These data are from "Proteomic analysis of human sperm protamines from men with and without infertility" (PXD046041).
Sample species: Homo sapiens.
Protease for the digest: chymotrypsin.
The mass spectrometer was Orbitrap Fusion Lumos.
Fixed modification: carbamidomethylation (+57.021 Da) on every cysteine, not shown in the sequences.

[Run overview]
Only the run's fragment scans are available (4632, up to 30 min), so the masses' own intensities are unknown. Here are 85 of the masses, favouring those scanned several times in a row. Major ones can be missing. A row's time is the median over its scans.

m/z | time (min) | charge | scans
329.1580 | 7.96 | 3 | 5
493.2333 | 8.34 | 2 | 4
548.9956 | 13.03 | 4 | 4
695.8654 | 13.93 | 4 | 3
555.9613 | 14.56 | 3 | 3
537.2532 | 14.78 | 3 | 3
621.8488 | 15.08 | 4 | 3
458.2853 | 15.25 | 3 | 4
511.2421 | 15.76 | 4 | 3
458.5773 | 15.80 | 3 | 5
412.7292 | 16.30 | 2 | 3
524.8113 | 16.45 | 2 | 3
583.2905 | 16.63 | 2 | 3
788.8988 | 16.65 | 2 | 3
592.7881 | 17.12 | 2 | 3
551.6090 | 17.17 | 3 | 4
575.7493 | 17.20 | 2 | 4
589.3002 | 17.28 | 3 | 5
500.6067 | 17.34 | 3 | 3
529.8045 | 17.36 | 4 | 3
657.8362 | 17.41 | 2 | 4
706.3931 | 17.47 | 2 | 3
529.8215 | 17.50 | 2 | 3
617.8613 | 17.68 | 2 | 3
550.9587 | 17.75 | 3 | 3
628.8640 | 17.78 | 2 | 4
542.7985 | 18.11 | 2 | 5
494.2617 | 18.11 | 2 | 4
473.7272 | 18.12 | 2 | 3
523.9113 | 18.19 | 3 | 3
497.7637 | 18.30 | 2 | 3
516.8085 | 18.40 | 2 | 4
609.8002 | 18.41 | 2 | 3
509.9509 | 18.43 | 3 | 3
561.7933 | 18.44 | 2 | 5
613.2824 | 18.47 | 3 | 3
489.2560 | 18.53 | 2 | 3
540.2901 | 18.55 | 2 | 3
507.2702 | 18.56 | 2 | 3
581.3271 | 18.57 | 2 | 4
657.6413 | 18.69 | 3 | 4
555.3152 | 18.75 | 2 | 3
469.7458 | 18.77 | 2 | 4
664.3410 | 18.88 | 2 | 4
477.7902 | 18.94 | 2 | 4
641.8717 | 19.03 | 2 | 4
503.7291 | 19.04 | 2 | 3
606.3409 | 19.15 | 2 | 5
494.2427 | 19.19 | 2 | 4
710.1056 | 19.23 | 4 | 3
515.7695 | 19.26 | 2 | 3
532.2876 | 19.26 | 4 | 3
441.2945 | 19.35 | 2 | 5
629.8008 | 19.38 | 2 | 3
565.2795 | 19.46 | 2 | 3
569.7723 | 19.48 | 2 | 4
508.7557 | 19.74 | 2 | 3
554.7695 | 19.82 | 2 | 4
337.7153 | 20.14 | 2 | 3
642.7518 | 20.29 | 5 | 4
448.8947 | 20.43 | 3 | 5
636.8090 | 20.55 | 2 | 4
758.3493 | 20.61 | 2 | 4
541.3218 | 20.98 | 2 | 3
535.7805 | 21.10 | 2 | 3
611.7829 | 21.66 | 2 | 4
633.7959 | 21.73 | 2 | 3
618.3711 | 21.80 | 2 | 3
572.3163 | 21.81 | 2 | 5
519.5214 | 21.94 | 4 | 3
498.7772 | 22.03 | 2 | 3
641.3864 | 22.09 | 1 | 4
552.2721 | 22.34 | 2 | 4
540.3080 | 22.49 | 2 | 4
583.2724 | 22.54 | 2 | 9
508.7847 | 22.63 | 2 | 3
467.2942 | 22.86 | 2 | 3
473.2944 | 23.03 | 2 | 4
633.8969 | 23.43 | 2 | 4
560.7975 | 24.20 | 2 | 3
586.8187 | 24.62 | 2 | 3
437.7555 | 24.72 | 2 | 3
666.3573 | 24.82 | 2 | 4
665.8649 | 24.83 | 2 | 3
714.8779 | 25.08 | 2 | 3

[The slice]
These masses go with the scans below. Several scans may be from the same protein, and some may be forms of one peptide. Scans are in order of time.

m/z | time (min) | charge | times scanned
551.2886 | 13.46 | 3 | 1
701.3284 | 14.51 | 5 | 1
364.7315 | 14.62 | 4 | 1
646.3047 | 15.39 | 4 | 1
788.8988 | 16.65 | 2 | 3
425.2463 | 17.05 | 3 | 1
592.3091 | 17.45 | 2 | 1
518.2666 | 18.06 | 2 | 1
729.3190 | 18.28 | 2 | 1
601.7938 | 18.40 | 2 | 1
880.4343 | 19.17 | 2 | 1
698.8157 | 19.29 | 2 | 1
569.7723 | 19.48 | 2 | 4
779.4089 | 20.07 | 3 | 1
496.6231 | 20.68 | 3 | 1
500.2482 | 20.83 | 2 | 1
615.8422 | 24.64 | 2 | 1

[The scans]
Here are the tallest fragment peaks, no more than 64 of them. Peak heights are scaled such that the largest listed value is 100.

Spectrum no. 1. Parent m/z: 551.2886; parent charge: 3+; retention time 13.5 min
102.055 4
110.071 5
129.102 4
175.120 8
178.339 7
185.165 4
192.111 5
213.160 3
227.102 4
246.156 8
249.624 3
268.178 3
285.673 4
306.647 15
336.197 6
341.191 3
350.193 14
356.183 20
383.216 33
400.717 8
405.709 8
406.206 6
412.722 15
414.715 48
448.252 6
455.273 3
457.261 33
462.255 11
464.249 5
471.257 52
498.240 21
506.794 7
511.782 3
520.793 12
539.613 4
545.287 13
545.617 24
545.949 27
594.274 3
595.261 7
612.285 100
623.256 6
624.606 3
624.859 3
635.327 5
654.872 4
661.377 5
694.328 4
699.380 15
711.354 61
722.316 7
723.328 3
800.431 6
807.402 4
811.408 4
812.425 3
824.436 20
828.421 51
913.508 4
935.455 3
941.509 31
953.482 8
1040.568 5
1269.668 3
Annotated peaks: 612.285 y5; 711.354 y6; 471.257 b8++; 828.421 b7; 414.715 b7++; 383.216 y3; 941.509 b8; 545.949 p-NH3+++ isotope; 545.617 p-NH3+++; 498.240 y4; 356.183 y6++; 824.436 y7; 412.722 y7++; 699.380 b6; 306.647 y5++; 350.193 b6++; 545.287 p-H2O+++; 520.793 b9++; 462.255 b8-H2O++; 953.482 y8; 175.120 y1; 405.709 b7-H2O++; 246.156 y2; 595.261 y5-NH3; 800.431 a7; 406.206 b7-NH3++; 192.111 y3++; 110.071 immonium H; 635.327 b11++; 1040.568 b9; 694.328 y6-NH3; 102.055 immonium E; 913.508 a8; 185.165 int LV-CO; 285.673 b5++; 227.102 int PE; 341.191 b6-H2O++; 213.160 int LV; 268.178 b2-NH3; 249.624 y4++; 594.274 y5-H2O; 511.782 b9-H2O++; 455.273 b4-H2O
Call: KRTSPEELVNDHAR
ID confidence: fairly confident

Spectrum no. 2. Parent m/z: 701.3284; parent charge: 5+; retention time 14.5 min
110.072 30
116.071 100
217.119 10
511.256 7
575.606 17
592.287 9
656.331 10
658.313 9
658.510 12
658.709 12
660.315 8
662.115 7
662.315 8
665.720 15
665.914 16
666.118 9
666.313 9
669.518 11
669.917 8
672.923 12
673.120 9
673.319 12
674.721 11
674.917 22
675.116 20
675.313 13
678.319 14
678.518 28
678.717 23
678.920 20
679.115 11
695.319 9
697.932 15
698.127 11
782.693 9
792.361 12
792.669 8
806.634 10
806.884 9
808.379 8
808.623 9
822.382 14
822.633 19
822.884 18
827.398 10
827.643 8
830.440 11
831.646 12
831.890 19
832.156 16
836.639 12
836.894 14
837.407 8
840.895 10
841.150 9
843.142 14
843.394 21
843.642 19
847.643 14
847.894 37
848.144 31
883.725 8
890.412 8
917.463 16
Annotated peaks: 116.071 y1; 110.072 immonium H; 575.606 b14+++; 917.463 b8; 697.932 p-NH3^5; 698.127 p-NH3^5 isotope; 830.440 b7; 217.119 y2; 656.331 b11++; 592.287 b10++
Call: MARLTWASHEKM[Oxidation]HEGDEGPGHHHKPGLGEGTP
ID confidence: tentative
From: Protein S100-A9 (S100A9, P06702), if the peptide is right

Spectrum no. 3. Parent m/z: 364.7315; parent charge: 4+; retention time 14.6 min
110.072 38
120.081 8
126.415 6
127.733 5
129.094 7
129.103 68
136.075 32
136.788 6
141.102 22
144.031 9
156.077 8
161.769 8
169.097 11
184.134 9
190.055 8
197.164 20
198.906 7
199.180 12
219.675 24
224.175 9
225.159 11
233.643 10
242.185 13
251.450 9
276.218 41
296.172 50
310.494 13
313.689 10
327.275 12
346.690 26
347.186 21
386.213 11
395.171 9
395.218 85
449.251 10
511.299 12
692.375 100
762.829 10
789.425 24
Annotated peaks: 692.375 y5; 395.218 y6++; 136.075 immonium Y; 346.690 y5++; 789.425 y6; 141.102 int AP-CO; 242.185 b2; 511.299 int PERK; 169.097 int AP; 225.159 b2-NH3; 386.213 y6-H2O++; 449.251 y3-NH3; 233.643 y3++; 224.175 b2-H2O
Call: KIKIIAPPERKY
ID confidence: fairly confident
From: Actin, cytoplasmic 2 (ACTG1, P63261) (or a close relative)

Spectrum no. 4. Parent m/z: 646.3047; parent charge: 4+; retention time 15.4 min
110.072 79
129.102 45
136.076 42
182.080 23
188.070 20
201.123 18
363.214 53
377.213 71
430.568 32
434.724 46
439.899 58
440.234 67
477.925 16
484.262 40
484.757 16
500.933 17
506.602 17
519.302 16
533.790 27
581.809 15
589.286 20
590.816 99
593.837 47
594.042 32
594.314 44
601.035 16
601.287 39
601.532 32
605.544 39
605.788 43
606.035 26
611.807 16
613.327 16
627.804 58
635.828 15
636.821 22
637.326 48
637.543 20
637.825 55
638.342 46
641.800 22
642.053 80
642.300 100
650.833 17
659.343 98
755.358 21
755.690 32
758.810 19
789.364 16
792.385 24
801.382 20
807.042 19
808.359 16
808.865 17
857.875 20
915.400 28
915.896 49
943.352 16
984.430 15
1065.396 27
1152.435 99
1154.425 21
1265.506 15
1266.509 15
Annotated peaks: 642.300 p-NH3++++ isotope; 590.816 b10++; 1152.435 y9; 659.343 b11++; 642.053 p-NH3++++; 110.072 immonium H; 377.213 b6++; 440.234 b11+++ isotope; 439.899 b11+++; 915.896 y15++ isotope; 434.724 b7++; 136.076 immonium Y; 484.262 b8++; 755.690 b19+++ isotope; 915.400 y15++; 533.790 b9++; 1065.396 y8; 182.080 y1; 641.800 p-H2O++++; 755.358 b19+++; 857.875 y14++; 758.810 y12++; 201.123 int LS; 808.865 y13++ isotope; 650.833 b11-NH3++; 506.602 b13+++; 808.359 y13++; 519.302 b4; 581.809 b10-H2O++; 1266.509 y10 isotope; 1265.506 y10
Call: RAKYPHDVVNHLSCDEARN[Deamidated]HY
ID confidence: doubtful
From: Sperm acrosome-associated protein 9 (SPACA9, Q96E40), if the peptide is right

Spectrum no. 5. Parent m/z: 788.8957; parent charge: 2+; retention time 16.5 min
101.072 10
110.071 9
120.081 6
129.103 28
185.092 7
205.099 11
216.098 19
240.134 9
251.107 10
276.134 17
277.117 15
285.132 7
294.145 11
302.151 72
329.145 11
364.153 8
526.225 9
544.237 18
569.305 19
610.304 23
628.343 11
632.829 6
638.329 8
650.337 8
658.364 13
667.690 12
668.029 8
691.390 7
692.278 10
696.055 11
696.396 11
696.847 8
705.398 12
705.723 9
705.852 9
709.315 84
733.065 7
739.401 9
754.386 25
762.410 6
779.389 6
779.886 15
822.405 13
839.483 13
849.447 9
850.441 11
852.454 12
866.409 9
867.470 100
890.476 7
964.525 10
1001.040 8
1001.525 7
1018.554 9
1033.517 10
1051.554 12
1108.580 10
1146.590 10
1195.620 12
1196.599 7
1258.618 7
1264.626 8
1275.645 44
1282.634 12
Annotated peaks: 302.151 y2; 1275.645 b11; 610.304 y10-H2O++; 779.886 p-H2O++; 205.099 y1; 101.072 immonium Q; 1146.590 b10; 1018.554 b9; 110.071 immonium H; 638.329 b11++; 890.476 b8; 691.390 b6; 1258.618 b11-NH3; 1001.525 b9-NH3
Call: KNPTHLAQQQEPW
ID confidence: confident
From: Cilia- and flagella-associated protein 276 (CFAP276, Q5T5A4)

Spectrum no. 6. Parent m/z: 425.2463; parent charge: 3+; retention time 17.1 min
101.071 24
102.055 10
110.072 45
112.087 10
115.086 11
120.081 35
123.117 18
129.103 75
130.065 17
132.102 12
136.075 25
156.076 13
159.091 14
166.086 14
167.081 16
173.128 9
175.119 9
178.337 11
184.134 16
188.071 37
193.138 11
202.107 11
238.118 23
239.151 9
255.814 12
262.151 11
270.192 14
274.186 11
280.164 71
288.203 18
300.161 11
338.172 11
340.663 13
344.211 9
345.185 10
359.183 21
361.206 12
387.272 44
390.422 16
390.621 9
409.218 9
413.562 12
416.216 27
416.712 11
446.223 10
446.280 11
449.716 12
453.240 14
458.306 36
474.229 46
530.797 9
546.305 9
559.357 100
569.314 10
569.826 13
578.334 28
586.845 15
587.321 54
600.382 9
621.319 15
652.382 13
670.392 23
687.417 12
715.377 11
Annotated peaks: 559.357 y5; 587.321 b5; 474.229 b4; 387.272 y3; 458.306 y4; 578.334 y10-NH3++; 101.071 immonium Q; 670.392 y6-NH3; 288.203 y2; 586.845 y10++; 270.192 y2-H2O; 687.417 y6; 132.102 y1; 715.377 b6; 112.087 immonium R-NH3; 102.055 immonium E; 569.314 b5-H2O; 345.185 b3; 344.211 y6++
Call: TSREIQTAVRL
ID confidence: confident
From: Histone H2B type 1-L (H2BC13, Q99880) (or a close relative)

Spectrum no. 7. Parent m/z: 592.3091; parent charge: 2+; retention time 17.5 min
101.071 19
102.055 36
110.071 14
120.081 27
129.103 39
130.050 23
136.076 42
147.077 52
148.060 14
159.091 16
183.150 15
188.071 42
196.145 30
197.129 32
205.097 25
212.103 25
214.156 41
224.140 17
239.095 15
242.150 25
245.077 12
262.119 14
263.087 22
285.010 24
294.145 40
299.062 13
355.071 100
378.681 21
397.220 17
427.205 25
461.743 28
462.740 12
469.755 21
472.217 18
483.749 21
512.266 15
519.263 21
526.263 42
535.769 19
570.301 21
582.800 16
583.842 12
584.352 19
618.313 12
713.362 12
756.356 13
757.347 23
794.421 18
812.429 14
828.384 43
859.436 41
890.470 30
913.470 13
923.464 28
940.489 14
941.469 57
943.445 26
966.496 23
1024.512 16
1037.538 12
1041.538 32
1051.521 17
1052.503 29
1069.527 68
Annotated peaks: 147.077 y1; 859.436 y7; 294.145 y2; 890.470 b8; 1052.503 y9-H2O; 120.081 immonium F; 130.050 y1-NH3; 519.263 y4; 101.071 immonium Q; 535.769 y9++; 183.150 a2; 1037.538 b9
Call: LPNPKDPQFQ
ID confidence: confident
From: Isoform 3 of Calcium-binding tyrosine phosphorylation-regulated protein (CABYR, O75952-3)

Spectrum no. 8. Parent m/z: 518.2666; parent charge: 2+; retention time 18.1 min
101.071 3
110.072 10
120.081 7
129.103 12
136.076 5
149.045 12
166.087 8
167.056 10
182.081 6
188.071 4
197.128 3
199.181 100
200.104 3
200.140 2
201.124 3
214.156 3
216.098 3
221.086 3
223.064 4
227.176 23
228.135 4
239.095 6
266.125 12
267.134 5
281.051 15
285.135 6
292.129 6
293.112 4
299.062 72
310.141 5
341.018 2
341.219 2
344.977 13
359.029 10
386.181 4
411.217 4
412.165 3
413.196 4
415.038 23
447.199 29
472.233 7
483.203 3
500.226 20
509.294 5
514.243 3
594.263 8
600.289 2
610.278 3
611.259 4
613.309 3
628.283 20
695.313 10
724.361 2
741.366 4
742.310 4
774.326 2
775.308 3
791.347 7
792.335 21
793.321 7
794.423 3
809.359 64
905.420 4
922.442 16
Annotated peaks: 199.181 a2; 809.359 y6; 447.199 y3; 227.176 b2; 792.335 y6-NH3; 500.226 int NTFH; 922.442 y7; 266.125 int HQ; 695.313 y5; 110.072 immonium H; 594.263 y4; 791.347 y6-H2O; 120.081 immonium F; 285.135 int FH; 182.081 y1; 292.129 y2-H2O; 310.141 y2; 136.076 immonium Y; 293.112 y2-NH3; 905.420 y7-NH3; 413.196 int FHQ; 386.181 int TFH; 228.135 int IN; 216.098 int NT; 101.071 immonium Q; 514.243 int TFHQ; 341.219 b3; 200.140 int IN-CO
Call: IINTFHQY
ID confidence: confident
From: Protein S100-A9 (S100A9, P06702)

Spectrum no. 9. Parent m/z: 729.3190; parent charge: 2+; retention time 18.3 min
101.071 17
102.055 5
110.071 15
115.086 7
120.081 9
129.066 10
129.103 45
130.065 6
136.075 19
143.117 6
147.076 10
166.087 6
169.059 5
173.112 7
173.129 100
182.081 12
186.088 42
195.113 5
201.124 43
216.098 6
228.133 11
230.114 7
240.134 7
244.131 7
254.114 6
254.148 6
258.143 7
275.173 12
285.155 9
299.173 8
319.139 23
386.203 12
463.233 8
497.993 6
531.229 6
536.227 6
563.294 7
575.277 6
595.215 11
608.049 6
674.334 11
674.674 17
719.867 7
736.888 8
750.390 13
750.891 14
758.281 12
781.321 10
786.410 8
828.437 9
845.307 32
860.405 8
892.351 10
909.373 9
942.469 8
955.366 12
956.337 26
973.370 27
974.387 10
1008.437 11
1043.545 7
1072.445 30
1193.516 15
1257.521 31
Annotated peaks: 173.129 a2; 201.124 b2; 186.088 int GQ; 845.307 y6; 1257.521 y10; 1072.445 y8; 973.370 y7; 956.337 y7-NH3; 319.139 y2; 136.075 immonium Y; 101.071 immonium Q; 110.071 immonium H; 1193.516 y10-CH4SO; 386.203 b4; 182.081 y1; 955.366 y7-H2O; 758.281 y5; 228.133 int QV; 1008.437 y8-CH4SO; 595.215 y4; 285.155 int GQV; 909.373 y7-CH4SO; 299.173 int IGQ; 258.143 b3; 240.134 b3-H2O; 216.098 int QS; 102.055 immonium E
Call: SIGQVQSYM[Oxidation]EHY
ID confidence: confident
From: Sperm acrosome-associated protein 9 (SPACA9, Q96E40)

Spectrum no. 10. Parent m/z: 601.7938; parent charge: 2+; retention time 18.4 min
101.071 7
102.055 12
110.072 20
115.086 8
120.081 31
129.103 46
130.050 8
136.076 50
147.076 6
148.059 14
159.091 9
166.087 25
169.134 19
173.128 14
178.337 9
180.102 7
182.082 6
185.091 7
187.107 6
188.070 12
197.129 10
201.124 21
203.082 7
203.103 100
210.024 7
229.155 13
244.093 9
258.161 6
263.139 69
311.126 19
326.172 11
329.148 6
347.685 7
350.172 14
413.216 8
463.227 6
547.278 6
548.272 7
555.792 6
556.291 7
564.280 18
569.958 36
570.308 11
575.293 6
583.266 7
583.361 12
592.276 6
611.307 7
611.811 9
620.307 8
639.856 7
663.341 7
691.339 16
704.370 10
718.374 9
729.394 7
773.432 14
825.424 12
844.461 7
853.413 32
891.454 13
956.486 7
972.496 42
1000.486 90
Annotated peaks: 203.103 y2; 1000.486 b10; 972.496 a10; 853.413 b9; 120.081 immonium F; 773.432 y7; 350.172 y3; 825.424 a9; 244.093 b3; 185.091 y2-H2O; 101.071 a2; 844.461 y8
Call: AGDDAPRAVFPS
ID confidence: fairly confident
From: Actin, cytoplasmic 2 (ACTG1, P63261) (or a close relative)

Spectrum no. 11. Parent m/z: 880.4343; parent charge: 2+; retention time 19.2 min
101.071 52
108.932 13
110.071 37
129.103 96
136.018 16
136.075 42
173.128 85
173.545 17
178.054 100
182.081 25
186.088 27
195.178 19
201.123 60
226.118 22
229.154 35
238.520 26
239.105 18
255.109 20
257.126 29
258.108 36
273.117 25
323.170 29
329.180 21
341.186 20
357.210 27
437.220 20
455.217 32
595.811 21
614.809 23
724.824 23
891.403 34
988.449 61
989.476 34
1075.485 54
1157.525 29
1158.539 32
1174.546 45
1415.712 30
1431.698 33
Annotated peaks: 173.128 a2; 988.449 y10; 201.123 b2; 1075.485 y11; 101.071 immonium Q; 1174.546 y12; 136.075 immonium Y; 110.071 immonium H; 891.403 y9; 1431.698 y15; 455.217 b5-H2O; 1157.525 y12-NH3; 186.088 int QG; 273.117 int QGS; 182.081 y1; 329.180 b3; 255.109 int QGS-H2O; 239.105 y2
Call: SIQGSIVSPHTAATNGGY
ID confidence: fairly confident
From: Cilia- and flagella-associated protein 276 (CFAP276, Q5T5A4)

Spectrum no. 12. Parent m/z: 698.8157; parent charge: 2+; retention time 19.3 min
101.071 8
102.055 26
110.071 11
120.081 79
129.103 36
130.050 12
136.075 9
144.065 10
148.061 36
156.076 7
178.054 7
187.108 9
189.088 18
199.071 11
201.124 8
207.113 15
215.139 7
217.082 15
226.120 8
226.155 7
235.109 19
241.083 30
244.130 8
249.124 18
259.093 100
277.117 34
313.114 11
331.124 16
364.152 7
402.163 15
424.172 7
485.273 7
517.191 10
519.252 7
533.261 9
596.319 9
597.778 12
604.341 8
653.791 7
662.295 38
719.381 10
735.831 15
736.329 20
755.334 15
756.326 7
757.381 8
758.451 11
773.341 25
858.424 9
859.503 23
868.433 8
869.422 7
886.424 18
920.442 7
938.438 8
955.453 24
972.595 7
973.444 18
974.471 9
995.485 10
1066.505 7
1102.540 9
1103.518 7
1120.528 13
Annotated peaks: 259.093 y2-H2O; 120.081 immonium F; 148.061 y1; 277.117 int FE; 102.055 immonium E; 773.341 b7; 955.453 b9-H2O; 235.109 int SF; 249.124 int FE-CO; 886.424 b8; 189.088 a2; 331.124 b3; 207.113 int SF-CO; 402.163 b4; 217.082 b2; 755.334 b7-H2O; 1120.528 b10; 130.050 y1-H2O; 313.114 b3-H2O; 199.071 b2-H2O; 517.191 b5; 244.130 int DK; 101.071 immonium Q; 201.124 int LS; 485.273 int DKQL; 1066.505 y9; 756.326 b7-NH3; 364.152 int SFE; 424.172 y3
Call: DTNADKQLSFEE
ID confidence: confident
From: Protein S100-A9 (S100A9, P06702)

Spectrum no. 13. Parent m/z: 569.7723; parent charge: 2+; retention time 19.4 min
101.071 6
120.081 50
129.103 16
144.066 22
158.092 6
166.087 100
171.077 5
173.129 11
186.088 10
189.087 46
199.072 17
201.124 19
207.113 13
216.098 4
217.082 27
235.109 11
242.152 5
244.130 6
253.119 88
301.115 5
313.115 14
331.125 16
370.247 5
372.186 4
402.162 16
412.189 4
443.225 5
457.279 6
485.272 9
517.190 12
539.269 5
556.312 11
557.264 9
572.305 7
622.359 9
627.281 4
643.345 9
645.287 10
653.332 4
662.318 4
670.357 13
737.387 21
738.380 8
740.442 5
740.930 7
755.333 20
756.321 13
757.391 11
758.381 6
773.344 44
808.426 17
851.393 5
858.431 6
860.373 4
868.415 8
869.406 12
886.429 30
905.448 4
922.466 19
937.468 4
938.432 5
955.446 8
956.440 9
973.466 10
Against scan 12, the neutral mass is about 258.09 Da lighter. The peaks in common include that scan's b2, b3, b4, b5, b7 and b8. Moved by the same mass: that scan's y3 to 166.087 (y1 here), y9 to 808.426 (y7 here).
Annotated peaks: 166.087 y1; 253.119 y2; 120.081 immonium F; 189.087 a2; 773.344 b7; 886.429 b8; 217.082 b2; 737.387 y6; 755.333 b7-H2O; 201.124 int LS; 922.466 y8; 199.072 b2-H2O; 808.426 y7; 331.125 b3; 402.162 b4; 313.115 b3-H2O; 756.321 b7-NH3; 517.190 b5; 869.406 b8-NH3; 173.129 int LS-CO; 235.109 y2-H2O; 645.287 b6; 186.088 int NA; 973.466 b9; 622.359 y5; 485.272 int DKQL; 956.440 b9-NH3; 868.415 b8-H2O; 955.446 b9-H2O; 158.092 int NA-CO; 858.431 a8; 457.279 int KQLS; 244.130 int DK; 101.071 immonium Q; 301.115 int NAD; 242.152 int QL; 370.247 int KQL; 443.225 int ADKQ; 627.281 b6-H2O; 372.186 int DKQ; 216.098 int TN
Call: DTNADKQLSF
ID confidence: confident
From: Protein S100-A9 (S100A9, P06702)

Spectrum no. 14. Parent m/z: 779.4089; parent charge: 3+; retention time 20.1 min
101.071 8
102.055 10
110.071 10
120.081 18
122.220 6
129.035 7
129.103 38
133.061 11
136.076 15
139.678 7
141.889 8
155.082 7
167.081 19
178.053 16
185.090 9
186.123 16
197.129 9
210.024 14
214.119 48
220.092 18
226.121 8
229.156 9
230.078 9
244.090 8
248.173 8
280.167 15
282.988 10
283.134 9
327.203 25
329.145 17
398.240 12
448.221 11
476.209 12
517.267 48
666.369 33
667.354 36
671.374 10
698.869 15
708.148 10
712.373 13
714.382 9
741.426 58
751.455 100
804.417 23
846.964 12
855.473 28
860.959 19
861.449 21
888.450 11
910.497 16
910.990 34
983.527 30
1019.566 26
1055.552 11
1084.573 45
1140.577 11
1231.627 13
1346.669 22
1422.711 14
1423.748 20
Annotated peaks: 751.455 b8; 214.119 b2; 517.267 y5; 327.203 b3; 804.417 b16++; 1423.748 y13-H2O; 860.959 b17++; 220.092 y2; 186.123 a2; 910.497 b18++; 698.869 b14++; 712.373 y13-H2O++; 398.240 b4; 133.061 y1; 1055.552 y10; 102.055 immonium E
Call: NVLAPKGASGTREDPNLVPSISN
ID confidence: confident
From: Cytochrome c oxidase subunit 5B, mitochondrial (COX5B, P10606)

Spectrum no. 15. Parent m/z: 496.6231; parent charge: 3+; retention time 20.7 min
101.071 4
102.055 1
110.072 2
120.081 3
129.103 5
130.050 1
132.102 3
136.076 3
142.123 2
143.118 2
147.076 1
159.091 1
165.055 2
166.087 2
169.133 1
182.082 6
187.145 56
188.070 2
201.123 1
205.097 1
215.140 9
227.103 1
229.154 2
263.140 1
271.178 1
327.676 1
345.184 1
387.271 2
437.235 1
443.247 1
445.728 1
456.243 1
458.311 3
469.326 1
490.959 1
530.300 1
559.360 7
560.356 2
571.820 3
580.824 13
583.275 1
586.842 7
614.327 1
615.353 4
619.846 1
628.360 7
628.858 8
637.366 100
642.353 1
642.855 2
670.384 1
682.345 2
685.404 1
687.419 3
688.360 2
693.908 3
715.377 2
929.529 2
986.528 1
Relative to scan 6, the neutral mass is about 214.13 Da heavier. The peaks in common include scan 6's y1, y3, y4, y5, y6 and y10++. Moved by the same mass: scan 6's b4 to 688.360 (b6 here).
Annotated peaks: 637.366 y11++; 187.145 a2; 215.140 b2; 628.858 y11-NH3++; 628.360 y11-H2O++; 559.360 y5; 586.842 y10++; 101.071 immonium Q; 693.908 y12++; 687.419 y6; 132.102 y1; 458.311 y4; 688.360 b6; 387.271 y3; 102.055 immonium E; 271.178 y2-NH3; 670.384 y6-NH3; 685.404 y12-NH3++
Call: TITSREIQTAVRL
ID confidence: confident
From: Histone H2B type 1-L (H2BC13, Q99880) (or a close relative)

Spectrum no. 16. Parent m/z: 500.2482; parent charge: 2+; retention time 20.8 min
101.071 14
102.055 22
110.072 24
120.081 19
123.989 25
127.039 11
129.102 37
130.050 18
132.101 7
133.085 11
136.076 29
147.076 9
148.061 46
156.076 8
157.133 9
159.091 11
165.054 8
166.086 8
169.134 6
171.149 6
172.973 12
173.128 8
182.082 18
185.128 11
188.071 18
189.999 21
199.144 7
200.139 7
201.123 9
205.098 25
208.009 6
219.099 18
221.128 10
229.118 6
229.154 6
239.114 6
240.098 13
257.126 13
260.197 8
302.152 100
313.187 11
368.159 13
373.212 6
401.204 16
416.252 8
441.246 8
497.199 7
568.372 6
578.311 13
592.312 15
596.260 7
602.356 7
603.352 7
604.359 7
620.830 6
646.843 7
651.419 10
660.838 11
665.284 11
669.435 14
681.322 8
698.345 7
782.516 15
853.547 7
Against scan 5, this peptide measures about 577.30 Da lighter. Shared peaks include that scan's y1 and y2. Shifted by that mass: that scan's b8 to 313.187 (b3 here), b11 to 698.345 (b6 here).
Annotated peaks: 302.152 y2; 205.098 y1; 102.055 immonium E; 101.071 immonium Q; 313.187 b3; 159.091 immonium W; 185.128 b2; 157.133 a2; 441.246 b4; 681.322 b6-NH3; 698.345 b6
Call: LAQQQEPW
ID confidence: confident
From: Cilia- and flagella-associated protein 276 (CFAP276, Q5T5A4)

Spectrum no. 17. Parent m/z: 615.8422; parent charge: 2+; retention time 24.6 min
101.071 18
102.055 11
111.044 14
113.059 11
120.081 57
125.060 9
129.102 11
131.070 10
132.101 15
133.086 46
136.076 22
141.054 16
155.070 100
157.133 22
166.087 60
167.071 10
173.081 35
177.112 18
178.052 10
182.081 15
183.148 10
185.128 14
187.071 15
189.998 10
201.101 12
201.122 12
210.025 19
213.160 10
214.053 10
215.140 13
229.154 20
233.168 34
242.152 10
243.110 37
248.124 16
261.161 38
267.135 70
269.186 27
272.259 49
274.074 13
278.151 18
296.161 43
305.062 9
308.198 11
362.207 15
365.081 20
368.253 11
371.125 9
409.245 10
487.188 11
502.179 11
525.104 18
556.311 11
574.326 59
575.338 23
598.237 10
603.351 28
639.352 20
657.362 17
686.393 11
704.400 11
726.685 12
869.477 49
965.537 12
Annotated peaks: 267.135 y2; 166.087 y1; 574.326 y5; 120.081 immonium F; 869.477 y8; 296.161 int TPP; 261.161 b2; 233.168 a2; 603.351 int PPTPPI; 639.352 b6-H2O; 278.151 int TPP-H2O; 657.362 b6; 362.207 b3; 308.198 int PPI; 556.311 b5; 409.245 int LTPP
Call: FLTPPTPPITF
ID confidence: confident
From: Cilia- and flagella-associated protein 276 (CFAP276, Q5T5A4)

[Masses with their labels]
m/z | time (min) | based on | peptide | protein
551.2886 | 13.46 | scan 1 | KRTSPEELVNDHAR | -
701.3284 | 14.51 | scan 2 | MARLTWASHEKM[Oxidation]HEGDEGPGHHHKPGLGEGTP (uncertain) | S100A9, if the peptide is right
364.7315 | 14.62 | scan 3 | KIKIIAPPERKY | ACTG1 (or a close relative)
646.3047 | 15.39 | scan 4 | RAKYPHDVVNHLSCDEARN[Deamidated]HY (only a guess) | SPACA9, if the peptide is right
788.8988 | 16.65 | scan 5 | KNPTHLAQQQEPW | CFAP276
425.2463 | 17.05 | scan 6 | TSREIQTAVRL | H2BC13 (or a close relative)
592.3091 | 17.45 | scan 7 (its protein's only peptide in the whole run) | LPNPKDPQFQ | CABYR (rests on one peptide)
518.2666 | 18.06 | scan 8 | IINTFHQY | S100A9
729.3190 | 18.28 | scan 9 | SIGQVQSYM[Oxidation]EHY | SPACA9
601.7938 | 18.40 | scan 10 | AGDDAPRAVFPS | ACTG1 (or a close relative)
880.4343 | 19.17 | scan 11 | SIQGSIVSPHTAATNGGY | CFAP276
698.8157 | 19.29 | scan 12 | DTNADKQLSFEE | S100A9
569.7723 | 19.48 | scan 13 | DTNADKQLSF | S100A9
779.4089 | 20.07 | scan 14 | NVLAPKGASGTREDPNLVPSISN | COX5B
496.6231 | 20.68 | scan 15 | TITSREIQTAVRL | H2BC13 (or a close relative)
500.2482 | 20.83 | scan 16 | LAQQQEPW | CFAP276
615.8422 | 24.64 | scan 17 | FLTPPTPPITF | CFAP276

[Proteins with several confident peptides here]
- Scans 3 and 10: 2 peptides of Actin, cytoplasmic 2 (ACTG1, P63261). These scans cover residues 22-33 and 326-337 of its 375 residues. Each could also come from a close relative.
- Scans 5, 11, 16 and 17: 4 peptides of Cilia- and flagella-associated protein 276 (CFAP276, Q5T5A4). These scans cover residues 32-44, 114-124 and 141-158 of its 169 residues.
- Scans 6 and 15: 2 peptides of Histone H2B type 1-L (H2BC13, Q99880). These scans cover residues 89-101 of its 126 residues. Each could also come from a close relative.
- Scans 8, 12 and 13: 3 peptides of Protein S100-A9 (S100A9, P06702). These scans cover residues 15-22 and 67-78 of its 114 residues. Scan 2 may belong here too.